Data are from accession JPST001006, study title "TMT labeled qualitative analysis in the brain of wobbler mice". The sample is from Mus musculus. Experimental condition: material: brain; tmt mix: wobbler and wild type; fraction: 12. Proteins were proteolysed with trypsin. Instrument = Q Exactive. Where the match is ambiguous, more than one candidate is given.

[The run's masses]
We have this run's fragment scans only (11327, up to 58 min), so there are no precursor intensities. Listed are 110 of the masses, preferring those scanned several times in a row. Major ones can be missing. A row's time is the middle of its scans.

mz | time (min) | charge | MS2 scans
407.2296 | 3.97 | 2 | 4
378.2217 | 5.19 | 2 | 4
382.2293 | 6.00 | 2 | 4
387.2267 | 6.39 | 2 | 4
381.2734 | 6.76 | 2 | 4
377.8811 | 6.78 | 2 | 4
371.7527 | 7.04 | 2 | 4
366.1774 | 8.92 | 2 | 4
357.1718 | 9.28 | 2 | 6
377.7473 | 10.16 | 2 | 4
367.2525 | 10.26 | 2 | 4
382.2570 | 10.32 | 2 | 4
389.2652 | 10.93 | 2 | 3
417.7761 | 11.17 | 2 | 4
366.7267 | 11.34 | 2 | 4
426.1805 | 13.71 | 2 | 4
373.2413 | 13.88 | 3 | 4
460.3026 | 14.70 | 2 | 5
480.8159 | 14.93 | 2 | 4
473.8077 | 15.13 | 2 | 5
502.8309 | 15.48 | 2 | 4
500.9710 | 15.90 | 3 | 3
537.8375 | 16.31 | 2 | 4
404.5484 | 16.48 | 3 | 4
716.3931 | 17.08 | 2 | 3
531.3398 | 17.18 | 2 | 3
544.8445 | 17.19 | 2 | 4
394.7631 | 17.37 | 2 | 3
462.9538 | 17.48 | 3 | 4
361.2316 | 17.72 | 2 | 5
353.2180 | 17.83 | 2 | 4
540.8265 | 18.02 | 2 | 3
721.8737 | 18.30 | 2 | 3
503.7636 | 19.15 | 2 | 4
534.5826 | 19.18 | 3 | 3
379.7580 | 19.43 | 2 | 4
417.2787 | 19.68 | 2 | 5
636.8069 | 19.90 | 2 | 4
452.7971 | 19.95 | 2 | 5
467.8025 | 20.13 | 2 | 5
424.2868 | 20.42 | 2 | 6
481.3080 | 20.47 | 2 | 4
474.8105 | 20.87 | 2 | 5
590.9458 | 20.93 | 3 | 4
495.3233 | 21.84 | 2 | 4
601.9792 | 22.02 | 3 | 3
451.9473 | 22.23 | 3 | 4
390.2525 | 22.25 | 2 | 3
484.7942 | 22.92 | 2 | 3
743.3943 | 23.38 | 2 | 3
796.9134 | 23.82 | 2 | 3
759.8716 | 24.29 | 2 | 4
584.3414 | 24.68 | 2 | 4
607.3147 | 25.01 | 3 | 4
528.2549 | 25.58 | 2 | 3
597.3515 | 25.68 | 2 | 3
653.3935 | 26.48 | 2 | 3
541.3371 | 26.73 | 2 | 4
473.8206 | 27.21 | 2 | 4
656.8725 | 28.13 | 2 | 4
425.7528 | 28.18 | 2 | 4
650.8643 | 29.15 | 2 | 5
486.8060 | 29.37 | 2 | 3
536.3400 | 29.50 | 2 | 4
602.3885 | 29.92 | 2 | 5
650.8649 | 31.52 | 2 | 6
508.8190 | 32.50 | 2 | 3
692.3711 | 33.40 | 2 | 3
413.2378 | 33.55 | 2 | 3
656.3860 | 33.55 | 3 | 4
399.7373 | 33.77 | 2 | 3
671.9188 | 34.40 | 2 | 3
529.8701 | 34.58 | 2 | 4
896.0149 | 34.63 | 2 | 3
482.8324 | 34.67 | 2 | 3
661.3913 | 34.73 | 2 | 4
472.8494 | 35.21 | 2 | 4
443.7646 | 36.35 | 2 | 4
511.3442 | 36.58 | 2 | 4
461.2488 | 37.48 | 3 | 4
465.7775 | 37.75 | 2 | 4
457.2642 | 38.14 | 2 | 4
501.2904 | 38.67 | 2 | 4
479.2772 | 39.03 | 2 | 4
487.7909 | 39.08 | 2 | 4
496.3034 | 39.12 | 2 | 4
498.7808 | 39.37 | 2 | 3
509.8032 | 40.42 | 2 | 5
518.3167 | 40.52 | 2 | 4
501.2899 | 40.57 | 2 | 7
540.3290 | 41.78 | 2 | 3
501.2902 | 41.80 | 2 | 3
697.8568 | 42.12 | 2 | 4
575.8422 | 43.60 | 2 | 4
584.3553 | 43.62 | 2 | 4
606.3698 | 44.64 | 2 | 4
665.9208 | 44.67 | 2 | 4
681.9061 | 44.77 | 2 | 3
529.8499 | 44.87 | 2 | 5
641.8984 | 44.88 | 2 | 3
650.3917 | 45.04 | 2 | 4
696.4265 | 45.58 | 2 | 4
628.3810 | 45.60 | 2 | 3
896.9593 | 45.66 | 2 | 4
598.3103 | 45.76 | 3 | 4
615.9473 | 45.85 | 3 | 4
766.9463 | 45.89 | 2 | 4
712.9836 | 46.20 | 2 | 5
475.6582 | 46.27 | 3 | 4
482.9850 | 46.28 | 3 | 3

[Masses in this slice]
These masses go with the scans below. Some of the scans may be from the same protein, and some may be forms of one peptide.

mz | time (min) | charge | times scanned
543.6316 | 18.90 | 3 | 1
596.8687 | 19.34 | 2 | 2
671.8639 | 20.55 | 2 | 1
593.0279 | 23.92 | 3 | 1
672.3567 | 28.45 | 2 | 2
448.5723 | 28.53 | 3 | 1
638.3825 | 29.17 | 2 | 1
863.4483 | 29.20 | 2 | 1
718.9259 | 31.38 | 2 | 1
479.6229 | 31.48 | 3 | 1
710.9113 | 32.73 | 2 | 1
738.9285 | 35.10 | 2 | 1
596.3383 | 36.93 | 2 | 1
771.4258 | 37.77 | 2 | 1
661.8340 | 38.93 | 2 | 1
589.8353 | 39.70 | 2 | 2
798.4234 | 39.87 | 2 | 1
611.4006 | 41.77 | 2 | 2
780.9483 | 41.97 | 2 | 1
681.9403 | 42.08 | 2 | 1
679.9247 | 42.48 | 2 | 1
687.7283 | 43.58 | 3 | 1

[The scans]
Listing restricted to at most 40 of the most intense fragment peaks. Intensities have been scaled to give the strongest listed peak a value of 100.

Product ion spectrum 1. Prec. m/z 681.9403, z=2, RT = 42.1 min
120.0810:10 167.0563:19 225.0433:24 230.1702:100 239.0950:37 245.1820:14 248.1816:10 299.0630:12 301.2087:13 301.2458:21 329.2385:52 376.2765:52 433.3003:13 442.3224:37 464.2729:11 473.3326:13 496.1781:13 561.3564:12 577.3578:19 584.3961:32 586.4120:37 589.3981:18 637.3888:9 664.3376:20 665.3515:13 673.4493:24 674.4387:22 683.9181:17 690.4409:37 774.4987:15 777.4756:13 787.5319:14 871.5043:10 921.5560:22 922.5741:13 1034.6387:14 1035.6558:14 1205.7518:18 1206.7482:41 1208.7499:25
Ranking:
1. (tmt)-VIFTSPIK(tmt) (prob. 99%)
Fragment ions:
ion	m/z
intact tag	230.1702
b1	329.2385
y1	376.2765
b2	442.3224
b4	690.4409
y3	586.4120
y4	673.4493
y6	921.5560
a1	301.2458
b3	589.3981
y5	774.4987
y7	1034.6387
b5	777.4756
immonium F	120.0810

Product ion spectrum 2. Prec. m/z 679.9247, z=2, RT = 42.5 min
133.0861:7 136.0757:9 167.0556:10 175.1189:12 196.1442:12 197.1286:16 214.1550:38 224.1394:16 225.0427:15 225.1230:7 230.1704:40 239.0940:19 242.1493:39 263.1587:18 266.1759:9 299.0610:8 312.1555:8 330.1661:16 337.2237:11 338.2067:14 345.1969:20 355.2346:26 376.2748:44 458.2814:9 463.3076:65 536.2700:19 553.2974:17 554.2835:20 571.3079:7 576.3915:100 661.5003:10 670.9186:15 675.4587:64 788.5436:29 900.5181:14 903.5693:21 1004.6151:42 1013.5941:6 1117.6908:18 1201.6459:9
Ranking:
1. QLITDLVISK(tmt) (prob. 99%)
Fragment ions:
ion	m/z
y3	576.3915
y2	463.3076
y4	675.4587
y1	376.2748
y7	1004.6151
intact tag	230.1704
b2	242.1493
a2	214.1550
y5	788.5436
b3	355.2346
y6	903.5693
b5-NH3	554.2835
y8	1117.6908
b5-H2O	553.2974
internal ITD	330.1661
b2-H2O	224.1394
parent-H2O++	670.9186
b3-NH3	338.2067
b3-H2O	337.2237
internal ITD-H2O	312.1555
b2-NH3	225.1230
b5	571.3079

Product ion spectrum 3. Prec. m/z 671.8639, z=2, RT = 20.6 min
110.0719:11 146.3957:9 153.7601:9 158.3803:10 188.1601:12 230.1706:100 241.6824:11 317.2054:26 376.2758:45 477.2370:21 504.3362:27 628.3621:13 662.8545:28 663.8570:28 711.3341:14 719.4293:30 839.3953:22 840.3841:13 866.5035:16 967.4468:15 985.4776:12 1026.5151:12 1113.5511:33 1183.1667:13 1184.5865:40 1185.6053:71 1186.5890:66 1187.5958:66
Ranking:
1. (tmt)-SC(cam)FSQQK(tmt) (prob. 99%)
Fragment ions:
ion	m/z
intact tag	230.1706
y1	376.2758
y4	719.4293
parent-H2O++	662.8545
y2	504.3362
b1	317.2054
b5	839.3953
b2	477.2370
y5	866.5035
b6	967.4468
b4	711.3341
y6	1026.5151

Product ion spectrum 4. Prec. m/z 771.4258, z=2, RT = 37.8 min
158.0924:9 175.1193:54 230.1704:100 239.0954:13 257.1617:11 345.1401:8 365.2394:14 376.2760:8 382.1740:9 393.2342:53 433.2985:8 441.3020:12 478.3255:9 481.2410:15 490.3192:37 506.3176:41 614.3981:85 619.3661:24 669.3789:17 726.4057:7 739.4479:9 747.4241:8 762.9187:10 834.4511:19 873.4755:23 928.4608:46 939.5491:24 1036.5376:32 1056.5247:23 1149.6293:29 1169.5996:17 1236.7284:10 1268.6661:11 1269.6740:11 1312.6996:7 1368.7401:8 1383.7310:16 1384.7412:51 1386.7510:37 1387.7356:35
Ranking:
1. (tmt)-YLYGSDQLVVR (prob. 99%)
Fragment ions:
ion	m/z
intact tag	230.1704
y5	614.3981
y1	175.1193
b1	393.2342
b6	928.4608
b2	506.3176
y9	1036.5376
y10	1149.6293
b7	1056.5247
y8	873.4755
b8	1169.5996
b3	669.3789
a1	365.2394
b9 iso1	1269.6740
y2-NH3	257.1617
b9	1268.6661
parent-NH3++	762.9187
y1-NH3	158.0924
a2	478.3255
b4	726.4057

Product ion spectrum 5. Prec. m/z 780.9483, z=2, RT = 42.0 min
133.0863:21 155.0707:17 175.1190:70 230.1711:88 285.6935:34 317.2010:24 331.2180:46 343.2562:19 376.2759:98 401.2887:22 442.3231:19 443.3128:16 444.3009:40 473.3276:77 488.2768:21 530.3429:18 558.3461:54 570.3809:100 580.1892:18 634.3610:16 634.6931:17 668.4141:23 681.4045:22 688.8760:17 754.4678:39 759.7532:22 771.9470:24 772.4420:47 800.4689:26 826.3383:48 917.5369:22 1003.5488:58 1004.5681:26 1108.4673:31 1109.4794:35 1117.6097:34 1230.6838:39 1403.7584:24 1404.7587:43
Ranking:
1. (tmt)-TLNPVYNEILR (prob. 99%)
Fragment ions:
ion	m/z
intact tag	230.1711
y1	175.1190
y8	1003.5488
b3	558.3461
parent-NH3++	772.4420
b1	331.2180
b2	444.3009
b5	754.4678
y10	1230.6838
y9	1117.6097
parent-H2O++	771.9470
y3	401.2887
b6	917.5369
a3	530.3429

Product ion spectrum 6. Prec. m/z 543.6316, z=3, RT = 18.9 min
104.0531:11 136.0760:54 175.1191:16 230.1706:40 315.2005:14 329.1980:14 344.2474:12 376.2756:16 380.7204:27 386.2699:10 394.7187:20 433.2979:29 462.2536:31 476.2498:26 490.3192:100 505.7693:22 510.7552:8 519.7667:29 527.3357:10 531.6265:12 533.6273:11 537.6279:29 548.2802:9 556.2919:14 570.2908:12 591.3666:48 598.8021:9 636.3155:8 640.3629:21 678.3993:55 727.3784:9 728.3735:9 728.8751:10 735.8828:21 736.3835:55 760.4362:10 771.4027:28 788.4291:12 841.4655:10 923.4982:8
Ranking:
1. (tmt)-RPSSMYSTGGK(tmt) (prob. 99%)
Fragment ions:
ion	m/z
y3	490.3192
y5	678.3993
immonium Y	136.0760
y4	591.3666
intact tag	230.1706
parent-H2O+++	537.6279
y2	433.2979
b7++	519.7667
b5-NH3	771.4027
b6++	476.2498
b4-NH3	640.3629
b5++	394.7187
y1	376.2756
b4++	329.1980
b8++	570.2908
b5	788.4291
immonium M	104.0531
b1	386.2699
y6	841.4655
a5	760.4362
b9++	598.8021

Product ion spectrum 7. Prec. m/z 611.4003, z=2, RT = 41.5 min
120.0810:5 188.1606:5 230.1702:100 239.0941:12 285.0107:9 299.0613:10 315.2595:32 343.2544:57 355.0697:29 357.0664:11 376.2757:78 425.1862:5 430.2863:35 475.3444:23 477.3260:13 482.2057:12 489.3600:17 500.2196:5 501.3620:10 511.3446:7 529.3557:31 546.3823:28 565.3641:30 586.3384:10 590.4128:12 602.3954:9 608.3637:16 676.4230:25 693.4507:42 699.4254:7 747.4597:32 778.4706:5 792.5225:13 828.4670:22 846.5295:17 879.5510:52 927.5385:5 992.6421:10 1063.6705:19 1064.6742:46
Ranking:
1. (tmt)-ISVFAVK(tmt) (prob. 99%)
Fragment ions:
ion	m/z
intact tag	230.1702
y1	376.2757
b1	343.2544
y6	879.5510
y4	693.4507
b2	430.2863
a1	315.2595
b5	747.4597
b3	529.3557
y3	546.3823
b4	676.4230
y2	475.3444
b6	846.5295
y5	792.5225
a3	501.3620
parent-H2O++	602.3954
b3-H2O	511.3446
immonium F	120.0810

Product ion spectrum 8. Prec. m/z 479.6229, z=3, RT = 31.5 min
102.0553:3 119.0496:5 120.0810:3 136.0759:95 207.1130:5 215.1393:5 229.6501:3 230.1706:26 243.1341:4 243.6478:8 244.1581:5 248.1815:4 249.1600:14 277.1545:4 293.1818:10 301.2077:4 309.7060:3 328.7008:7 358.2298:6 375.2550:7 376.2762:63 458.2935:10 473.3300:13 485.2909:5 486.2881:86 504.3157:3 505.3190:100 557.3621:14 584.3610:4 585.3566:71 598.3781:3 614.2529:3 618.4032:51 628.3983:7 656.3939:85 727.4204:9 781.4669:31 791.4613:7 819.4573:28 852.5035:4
Ranking:
1. (tmt)-AGQVAYLEK(tmt) (prob. 99%)
Fragment ions:
ion	m/z
y2	505.3190
immonium Y	136.0759
b3	486.2881
b5	656.3939
b4	585.3566
y1	376.2762
y3	618.4032
y4	781.4669
b6	819.4573
intact tag	230.1706
a4	557.3621
internal YL-CO	249.1600
a3	458.2935
a6	791.4613
a5	628.3983
b2	358.2298
y2-H2O++	244.1581
internal LE-CO	215.1393
internal YL	277.1545
y5	852.5035
b1	301.2077
internal LE	243.1341
y3++	309.7060
immonium E	102.0553

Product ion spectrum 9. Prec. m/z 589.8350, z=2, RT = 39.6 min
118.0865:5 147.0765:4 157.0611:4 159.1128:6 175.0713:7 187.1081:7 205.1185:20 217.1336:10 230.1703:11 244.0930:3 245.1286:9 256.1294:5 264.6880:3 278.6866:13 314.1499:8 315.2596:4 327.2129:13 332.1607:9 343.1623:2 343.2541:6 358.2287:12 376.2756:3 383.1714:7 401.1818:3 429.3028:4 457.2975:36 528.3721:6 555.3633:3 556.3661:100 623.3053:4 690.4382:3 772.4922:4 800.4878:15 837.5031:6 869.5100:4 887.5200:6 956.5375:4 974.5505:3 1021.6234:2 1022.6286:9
Ranking:
1. (tmt)-QVVPFSSSV (prob. 99%)
Fragment ions:
ion	m/z
b3	556.3661
b2	457.2975
y2	205.1185
b5	800.4878
b1	358.2287
intact tag	230.1703
internal PF-CO	217.1336
internal PF	245.1286
internal PFS	332.1607
internal PFS-H2O	314.1499
internal SS	175.0713
y2-H2O	187.1081
b6	887.5200
a3	528.3721
y1	118.0865
a5	772.4922
internal SS-H2O	157.0611
a2	429.3028
internal SS-CO	147.0765
b7-H2O	956.5375
y6	623.3053
b6-H2O	869.5100
b7	974.5505

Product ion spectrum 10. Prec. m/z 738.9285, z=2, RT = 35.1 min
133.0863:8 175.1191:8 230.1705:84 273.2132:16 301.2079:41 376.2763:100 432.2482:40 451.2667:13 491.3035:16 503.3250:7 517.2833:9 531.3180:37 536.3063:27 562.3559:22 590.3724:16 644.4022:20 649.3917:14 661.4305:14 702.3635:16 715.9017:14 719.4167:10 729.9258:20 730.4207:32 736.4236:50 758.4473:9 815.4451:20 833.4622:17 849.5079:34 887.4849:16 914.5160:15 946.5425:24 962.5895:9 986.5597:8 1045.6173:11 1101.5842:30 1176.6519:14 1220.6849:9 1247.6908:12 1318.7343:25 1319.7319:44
Ranking:
1. (tmt)-AMVLNEVDK(tmt) (prob. 99%)
Fragment ions:
ion	m/z
y1	376.2763
intact tag	230.1705
b1	301.2079
b2	432.2482
b3	531.3180
parent-NH3++	730.4207
b8	1101.5842
y6	946.5425
y5-H2O	815.4451
b4	644.4022
parent-H2O++	729.9258
y5	833.4622
a1	273.2132
y2	491.3035
y3	590.3724
b6	887.4849
y8	1176.6519
y7	1045.6173
y4	719.4167
b5	758.4473
b7	986.5597
a3	503.3250

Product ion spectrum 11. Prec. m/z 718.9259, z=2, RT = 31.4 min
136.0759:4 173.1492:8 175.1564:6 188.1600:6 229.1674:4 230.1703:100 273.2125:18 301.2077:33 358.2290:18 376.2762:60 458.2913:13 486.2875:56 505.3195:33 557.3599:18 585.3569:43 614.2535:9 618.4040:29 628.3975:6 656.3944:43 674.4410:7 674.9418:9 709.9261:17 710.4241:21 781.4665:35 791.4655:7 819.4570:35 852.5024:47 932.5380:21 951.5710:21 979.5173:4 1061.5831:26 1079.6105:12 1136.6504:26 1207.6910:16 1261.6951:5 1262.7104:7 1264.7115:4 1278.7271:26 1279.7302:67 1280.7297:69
The same neutral mass as scan 8, at another charge and at about the same time. Recurring here: that scan's b4, b5, b6, y1, y2, y3, y4 and y5.
Ranking:
1. (tmt)-AGQVAYLEK(tmt) (prob. 99%)
Fragment ions:
ion	m/z
intact tag	230.1703
y1	376.2762
b3	486.2875
y5	852.5024
b4	585.3569
b5	656.3944
b6	819.4570
y4	781.4665
y2	505.3195
b1	301.2077
y3	618.4040
y8	1136.6504
b8	1061.5831
b7	932.5380
y6	951.5710
parent-H2O++ iso1	710.4241
a1	273.2125
b2	358.2290
a4	557.3599
parent-H2O++	709.9261
a3	458.2913
a6	791.4655
a5	628.3975
immonium Y	136.0759

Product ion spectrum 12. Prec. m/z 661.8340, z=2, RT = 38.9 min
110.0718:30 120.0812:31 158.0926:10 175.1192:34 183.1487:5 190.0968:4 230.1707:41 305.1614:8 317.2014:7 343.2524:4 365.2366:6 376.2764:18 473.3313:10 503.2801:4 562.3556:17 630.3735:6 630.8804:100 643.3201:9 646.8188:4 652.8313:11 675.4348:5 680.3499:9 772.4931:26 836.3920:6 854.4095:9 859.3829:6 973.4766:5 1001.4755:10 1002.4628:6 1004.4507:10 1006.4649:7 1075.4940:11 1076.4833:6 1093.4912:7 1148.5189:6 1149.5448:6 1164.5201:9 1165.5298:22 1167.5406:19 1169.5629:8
Ranking:
1. (tmt)-SFSESSFFR (prob. 99%)
Fragment ions:
ion	m/z
intact tag	230.1707
y1	175.1192
immonium F	120.0812
parent-H2O++	652.8313
y1-NH3	158.0926
b7	1001.4755
y5	643.3201
b6	854.4095
b4	680.3499
y2-NH3	305.1614
y8	1006.4649
b1	317.2014
b6-H2O	836.3920
y7	859.3829
a7	973.4766

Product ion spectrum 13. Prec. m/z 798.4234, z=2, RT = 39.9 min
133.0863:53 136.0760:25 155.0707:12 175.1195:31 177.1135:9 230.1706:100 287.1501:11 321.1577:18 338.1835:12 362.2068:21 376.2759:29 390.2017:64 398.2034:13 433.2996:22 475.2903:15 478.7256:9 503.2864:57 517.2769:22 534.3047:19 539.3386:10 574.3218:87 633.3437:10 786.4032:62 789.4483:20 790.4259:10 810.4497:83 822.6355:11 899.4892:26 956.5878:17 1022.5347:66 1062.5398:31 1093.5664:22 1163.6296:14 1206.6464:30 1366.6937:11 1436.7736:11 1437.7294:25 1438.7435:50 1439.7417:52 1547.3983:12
Ranking:
1. (tmt)-C(cam)LAPDIYPVYR (prob. 99%)
Fragment ions:
ion	m/z
intact tag	230.1706
b3	574.3218
y6	810.4497
y8	1022.5347
b1	390.2017
b5	786.4032
b2	503.2864
b7	1062.5398
y1	175.1195
y10	1206.6464
b6	899.4892
immonium Y	136.0760
y9	1093.5664
y4-NH3	517.2769
a1	362.2068
y4	534.3047
y2-NH3	321.1577
a2	475.2903
y2	338.1835

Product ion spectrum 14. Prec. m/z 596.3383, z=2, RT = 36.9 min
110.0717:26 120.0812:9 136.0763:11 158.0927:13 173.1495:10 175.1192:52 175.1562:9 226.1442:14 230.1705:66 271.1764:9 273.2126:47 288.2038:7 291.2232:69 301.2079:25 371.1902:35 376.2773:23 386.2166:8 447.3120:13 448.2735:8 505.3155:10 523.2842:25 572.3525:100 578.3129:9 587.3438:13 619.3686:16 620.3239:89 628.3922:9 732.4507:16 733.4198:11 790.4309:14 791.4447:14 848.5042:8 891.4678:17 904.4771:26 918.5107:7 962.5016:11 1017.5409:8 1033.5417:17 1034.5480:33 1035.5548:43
Ranking:
1. (tmt)-AFGDLGNLR (prob. 99%)
Fragment ions:
ion	m/z
y5	572.3525
b4	620.3239
intact tag	230.1705
y1	175.1192
a1	273.2126
b7	904.4771
b1	301.2079
y8	891.4678
b6	790.4309
y1-NH3	158.0927
b5	733.4198
immonium F	120.0812
y2-NH3	271.1764
b2	448.2735
y2	288.2038

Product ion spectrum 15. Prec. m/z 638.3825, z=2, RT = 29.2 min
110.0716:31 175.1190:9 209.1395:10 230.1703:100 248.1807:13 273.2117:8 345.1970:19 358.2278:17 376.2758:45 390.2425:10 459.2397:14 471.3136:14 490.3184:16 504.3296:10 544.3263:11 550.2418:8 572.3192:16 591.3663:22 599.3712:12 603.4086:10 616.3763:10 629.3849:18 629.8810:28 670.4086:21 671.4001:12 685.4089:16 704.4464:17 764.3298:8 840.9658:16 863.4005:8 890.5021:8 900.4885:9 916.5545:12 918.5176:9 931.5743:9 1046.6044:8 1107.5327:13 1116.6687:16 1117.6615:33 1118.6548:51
Ranking:
1. (tmt)-N(deam)NLLTNK(tmt) (prob. 99%)
Fragment ions:
ion	m/z
intact tag	230.1703
y1	376.2758
parent-H2O++ iso1	629.8810
y3	591.3663
b1	345.1970
parent-H2O++	629.3849
y4	704.4464
b4	685.4089
b3	572.3192
y2	490.3184
b2	459.2397
a3	544.3263
y6	931.5743

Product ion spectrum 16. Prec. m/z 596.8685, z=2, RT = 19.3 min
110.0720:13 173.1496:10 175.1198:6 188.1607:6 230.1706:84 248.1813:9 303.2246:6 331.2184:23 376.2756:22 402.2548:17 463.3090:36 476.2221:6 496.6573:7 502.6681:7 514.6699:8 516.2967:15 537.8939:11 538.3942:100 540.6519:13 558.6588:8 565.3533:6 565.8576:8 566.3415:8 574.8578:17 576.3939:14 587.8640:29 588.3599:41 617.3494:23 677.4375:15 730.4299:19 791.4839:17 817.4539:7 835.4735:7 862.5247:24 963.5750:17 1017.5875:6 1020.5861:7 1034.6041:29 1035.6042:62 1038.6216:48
Ranking:
1. (tmt)-TANTISK(tmt) (prob. 99%)
Fragment ions:
ion	m/z
intact tag	230.1706
parent-NH3++	588.3599
y2	463.3090
parent-H2O++	587.8640
y6	862.5247
b1	331.2184
b4	617.3494
y1	376.2756
b5	730.4299
y5	791.4839
b2	402.2548
y4	677.4375
b3	516.2967
y3	576.3939
b6	817.4539
a1	303.2246

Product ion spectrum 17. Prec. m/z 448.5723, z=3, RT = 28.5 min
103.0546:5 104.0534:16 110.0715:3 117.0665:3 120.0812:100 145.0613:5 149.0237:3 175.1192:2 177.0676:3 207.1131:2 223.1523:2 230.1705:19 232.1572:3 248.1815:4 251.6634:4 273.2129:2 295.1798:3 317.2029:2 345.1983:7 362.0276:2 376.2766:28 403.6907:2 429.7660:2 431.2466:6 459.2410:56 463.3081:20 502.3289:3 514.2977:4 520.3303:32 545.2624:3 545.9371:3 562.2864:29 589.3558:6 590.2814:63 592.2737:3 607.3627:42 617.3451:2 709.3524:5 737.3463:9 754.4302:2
Ranking:
1. (tmt)-DNMFSGSK(tmt) (prob. 99%)
Fragment ions:
ion	m/z
immonium F	120.0812
b3	590.2814
b2	459.2410
y4	607.3627
y3	520.3303
a3	562.2864
y1	376.2766
y2	463.3081
intact tag	230.1705
immonium M	104.0534
b4	737.3463
b1	345.1983
a2	431.2466
y4-H2O	589.3558
internal SG	145.0613
a4	709.3524
y3-H2O++	251.6634
y4-H2O++	295.1798
y2++	232.1572
internal SG-CO	117.0665
y5	754.4302
y2-H2O++	223.1523
a1	317.2029

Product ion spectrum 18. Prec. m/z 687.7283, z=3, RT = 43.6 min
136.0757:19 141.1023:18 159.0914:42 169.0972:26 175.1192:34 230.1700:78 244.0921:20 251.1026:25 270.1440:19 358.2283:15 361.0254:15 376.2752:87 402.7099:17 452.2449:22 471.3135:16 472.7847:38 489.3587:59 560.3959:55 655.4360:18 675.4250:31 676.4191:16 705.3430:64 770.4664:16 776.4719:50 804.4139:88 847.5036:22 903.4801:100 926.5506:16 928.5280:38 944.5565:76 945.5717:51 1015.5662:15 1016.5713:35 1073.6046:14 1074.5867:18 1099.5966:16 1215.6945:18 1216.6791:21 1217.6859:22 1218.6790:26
Ranking:
1. (tmt)-QMTDVVLTPATDALK(tmt) (prob. 99%)
Fragment ions:
ion	m/z
b6	903.4801
b5	804.4139
y1	376.2752
intact tag	230.1700
y7	944.5565
b4	705.3430
y2	489.3587
y3	560.3959
y5	776.4719
y7++	472.7847
b7	1016.5713
y4	675.4250
internal PA	169.0972
y6	847.5036
internal TPA	270.1440
internal PA-CO	141.1023
b8-H2O	1099.5966
y7-H2O	926.5506
b1	358.2283

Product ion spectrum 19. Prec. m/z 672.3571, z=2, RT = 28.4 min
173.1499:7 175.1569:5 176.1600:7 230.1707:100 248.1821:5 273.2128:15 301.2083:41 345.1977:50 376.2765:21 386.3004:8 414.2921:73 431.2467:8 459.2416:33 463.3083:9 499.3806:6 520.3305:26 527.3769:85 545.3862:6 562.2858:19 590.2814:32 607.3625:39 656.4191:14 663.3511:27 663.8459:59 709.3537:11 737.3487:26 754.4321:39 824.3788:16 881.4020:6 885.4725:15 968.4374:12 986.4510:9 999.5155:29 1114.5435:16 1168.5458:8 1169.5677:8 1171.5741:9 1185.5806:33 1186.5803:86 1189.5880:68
The same neutral mass as scan 17, at another charge and at about the same time. Recurring here: that scan's b2, b3, b4, y1, y2, y3, y4 and y5.
Ranking:
1. (tmt)-DNMFSGSK(tmt) (prob. 99%)
Fragment ions:
ion	m/z
intact tag	230.1707
parent-NH3++	663.8459
b1	345.1977
y4	607.3625
y5	754.4321
b2	459.2416
b3	590.2814
y7	999.5155
parent-H2O++	663.3511
y3	520.3305
b4	737.3487
y1	376.2765
a3	562.2858
b5	824.3788
y6	885.4725
b7	968.4374
a4	709.3537
y2	463.3083
a2	431.2467
b6	881.4020

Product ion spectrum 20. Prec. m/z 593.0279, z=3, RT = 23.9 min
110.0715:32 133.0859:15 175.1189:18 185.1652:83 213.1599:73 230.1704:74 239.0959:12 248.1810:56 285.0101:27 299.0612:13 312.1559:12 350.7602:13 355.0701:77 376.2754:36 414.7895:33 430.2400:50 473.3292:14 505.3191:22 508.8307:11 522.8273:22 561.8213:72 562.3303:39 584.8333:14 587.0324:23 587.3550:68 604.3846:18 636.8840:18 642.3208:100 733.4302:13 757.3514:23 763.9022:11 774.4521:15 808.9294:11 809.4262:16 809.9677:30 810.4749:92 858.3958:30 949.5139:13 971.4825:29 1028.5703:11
Ranking:
1. (tmt)-K(tmt)LQSEEVEK(tmt) (prob. 99%)
Fragment ions:
ion	m/z
intact tag	230.1704
y1	376.2754
b3++	414.7895
y2	505.3191
b5++	522.8273
y3	604.3846
b7++	636.8840
b2++	350.7602
y6	949.5139
y4	733.4302

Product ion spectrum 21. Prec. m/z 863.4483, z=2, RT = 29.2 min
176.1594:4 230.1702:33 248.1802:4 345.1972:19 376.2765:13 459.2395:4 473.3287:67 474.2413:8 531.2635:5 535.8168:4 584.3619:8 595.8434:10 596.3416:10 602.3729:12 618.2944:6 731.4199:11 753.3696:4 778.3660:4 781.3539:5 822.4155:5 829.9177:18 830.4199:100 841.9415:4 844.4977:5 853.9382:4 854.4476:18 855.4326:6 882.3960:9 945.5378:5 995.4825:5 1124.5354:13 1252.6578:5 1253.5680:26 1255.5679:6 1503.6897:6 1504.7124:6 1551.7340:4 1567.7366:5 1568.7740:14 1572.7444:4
Ranking:
1. (tmt)-DEGSYTLEEPK(tmt) (prob. 99%)
Fragment ions:
ion	m/z
y2	473.3287
intact tag	230.1702
b9	1253.5680
b1	345.1972
parent-H2O++	854.4476
b8	1124.5354
y1	376.2765
y3	602.3729
y4	731.4199
b6	882.3960
y3-H2O	584.3619
b2	474.2413
b4	618.2944
b7	995.4825
y6	945.5378
y9	1252.6578
b5	781.3539
b3	531.2635
y5	844.4977

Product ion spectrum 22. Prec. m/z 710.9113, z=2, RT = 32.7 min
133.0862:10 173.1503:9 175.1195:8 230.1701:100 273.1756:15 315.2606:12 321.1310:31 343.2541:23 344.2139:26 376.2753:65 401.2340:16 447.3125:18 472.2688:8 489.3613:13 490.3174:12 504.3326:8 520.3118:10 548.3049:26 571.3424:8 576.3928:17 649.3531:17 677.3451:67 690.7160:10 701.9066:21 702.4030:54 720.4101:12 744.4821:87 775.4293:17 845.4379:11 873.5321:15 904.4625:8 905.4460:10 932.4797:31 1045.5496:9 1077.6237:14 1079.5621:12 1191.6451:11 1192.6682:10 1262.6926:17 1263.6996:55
Ranking:
1. (tmt)-NGFEPASLK(tmt) (prob. 99%)
Fragment ions:
ion	m/z
intact tag	230.1701
y5	744.4821
b4	677.3451
y1	376.2753
parent-NH3++	702.4030
b7	932.4797
b1	344.2139
b3	548.3049
parent-H2O++	701.9066
a4	649.3531
y3	576.3928
b2	401.2340
y6	873.5321
y8	1077.6237
y2	489.3613
b6	845.4379
a3	520.3118
b8	1045.5496

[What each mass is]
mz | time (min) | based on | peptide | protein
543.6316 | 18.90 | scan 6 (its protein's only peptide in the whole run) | (tmt)-RPSSMYSTGGK(tmt) | Trim3 (rests on one peptide)
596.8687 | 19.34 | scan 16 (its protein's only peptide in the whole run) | (tmt)-TANTISK(tmt) | Prkcb (rests on one peptide)
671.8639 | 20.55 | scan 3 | (tmt)-SC(cam)FSQQK(tmt) | Dtna
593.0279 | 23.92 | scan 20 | (tmt)-K(tmt)LQSEEVEK(tmt) | Camk4
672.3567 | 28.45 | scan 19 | (tmt)-DNMFSGSK(tmt) | Gpi
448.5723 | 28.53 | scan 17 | (tmt)-DNMFSGSK(tmt) | Gpi
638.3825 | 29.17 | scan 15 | (tmt)-N(deam)NLLTNK(tmt) | Gda
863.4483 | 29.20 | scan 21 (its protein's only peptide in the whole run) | (tmt)-DEGSYTLEEPK(tmt) | Sdc3 (rests on one peptide)
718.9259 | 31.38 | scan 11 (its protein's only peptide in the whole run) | (tmt)-AGQVAYLEK(tmt) | Myo5a (or a close relative) (rests on one peptide)
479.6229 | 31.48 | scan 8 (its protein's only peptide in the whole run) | (tmt)-AGQVAYLEK(tmt) | Myo5a (or a close relative) (rests on one peptide)
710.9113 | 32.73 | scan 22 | (tmt)-NGFEPASLK(tmt) | Myh9
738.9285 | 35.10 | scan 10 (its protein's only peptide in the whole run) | (tmt)-AMVLNEVDK(tmt) | Osbpl1a (rests on one peptide)
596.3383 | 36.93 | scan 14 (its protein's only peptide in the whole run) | (tmt)-AFGDLGNLR | Slitrk5 (rests on one peptide)
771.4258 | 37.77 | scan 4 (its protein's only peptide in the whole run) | (tmt)-YLYGSDQLVVR | syt III (rests on one peptide)
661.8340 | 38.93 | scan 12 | (tmt)-SFSESSFFR | Syn2
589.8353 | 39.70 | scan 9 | (tmt)-QVVPFSSSV | Gda
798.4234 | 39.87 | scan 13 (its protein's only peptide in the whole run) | (tmt)-C(cam)LAPDIYPVYR | Vcam1 (rests on one peptide)
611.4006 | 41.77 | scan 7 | (tmt)-ISVFAVK(tmt) | Dtna
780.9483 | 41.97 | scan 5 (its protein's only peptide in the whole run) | (tmt)-TLNPVYNEILR | Sytl2 (rests on one peptide)
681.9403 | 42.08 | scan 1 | (tmt)-VIFTSPIK(tmt) | Mtrex
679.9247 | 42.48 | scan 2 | QLITDLVISK(tmt) | Syn2
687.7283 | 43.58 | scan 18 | (tmt)-QMTDVVLTPATDALK(tmt) | Nup93

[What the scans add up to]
- Scans 2 and 12: 2 peptides of Synapsin-2 (Syn2, Q64332). These scans cover residues 405-414 and 552-560 of its 586 residues.
- Scans 3 and 7: 2 peptides of Dystrobrevin alpha (Dtna, Q9D2N4). These scans cover residues 127-133 and 196-202 of its 746 residues.
- Scans 9 and 15: 2 peptides of Guanine deaminase (Gda, Q9R111). These scans cover residues 268-274 and 446-454 of its 454 residues.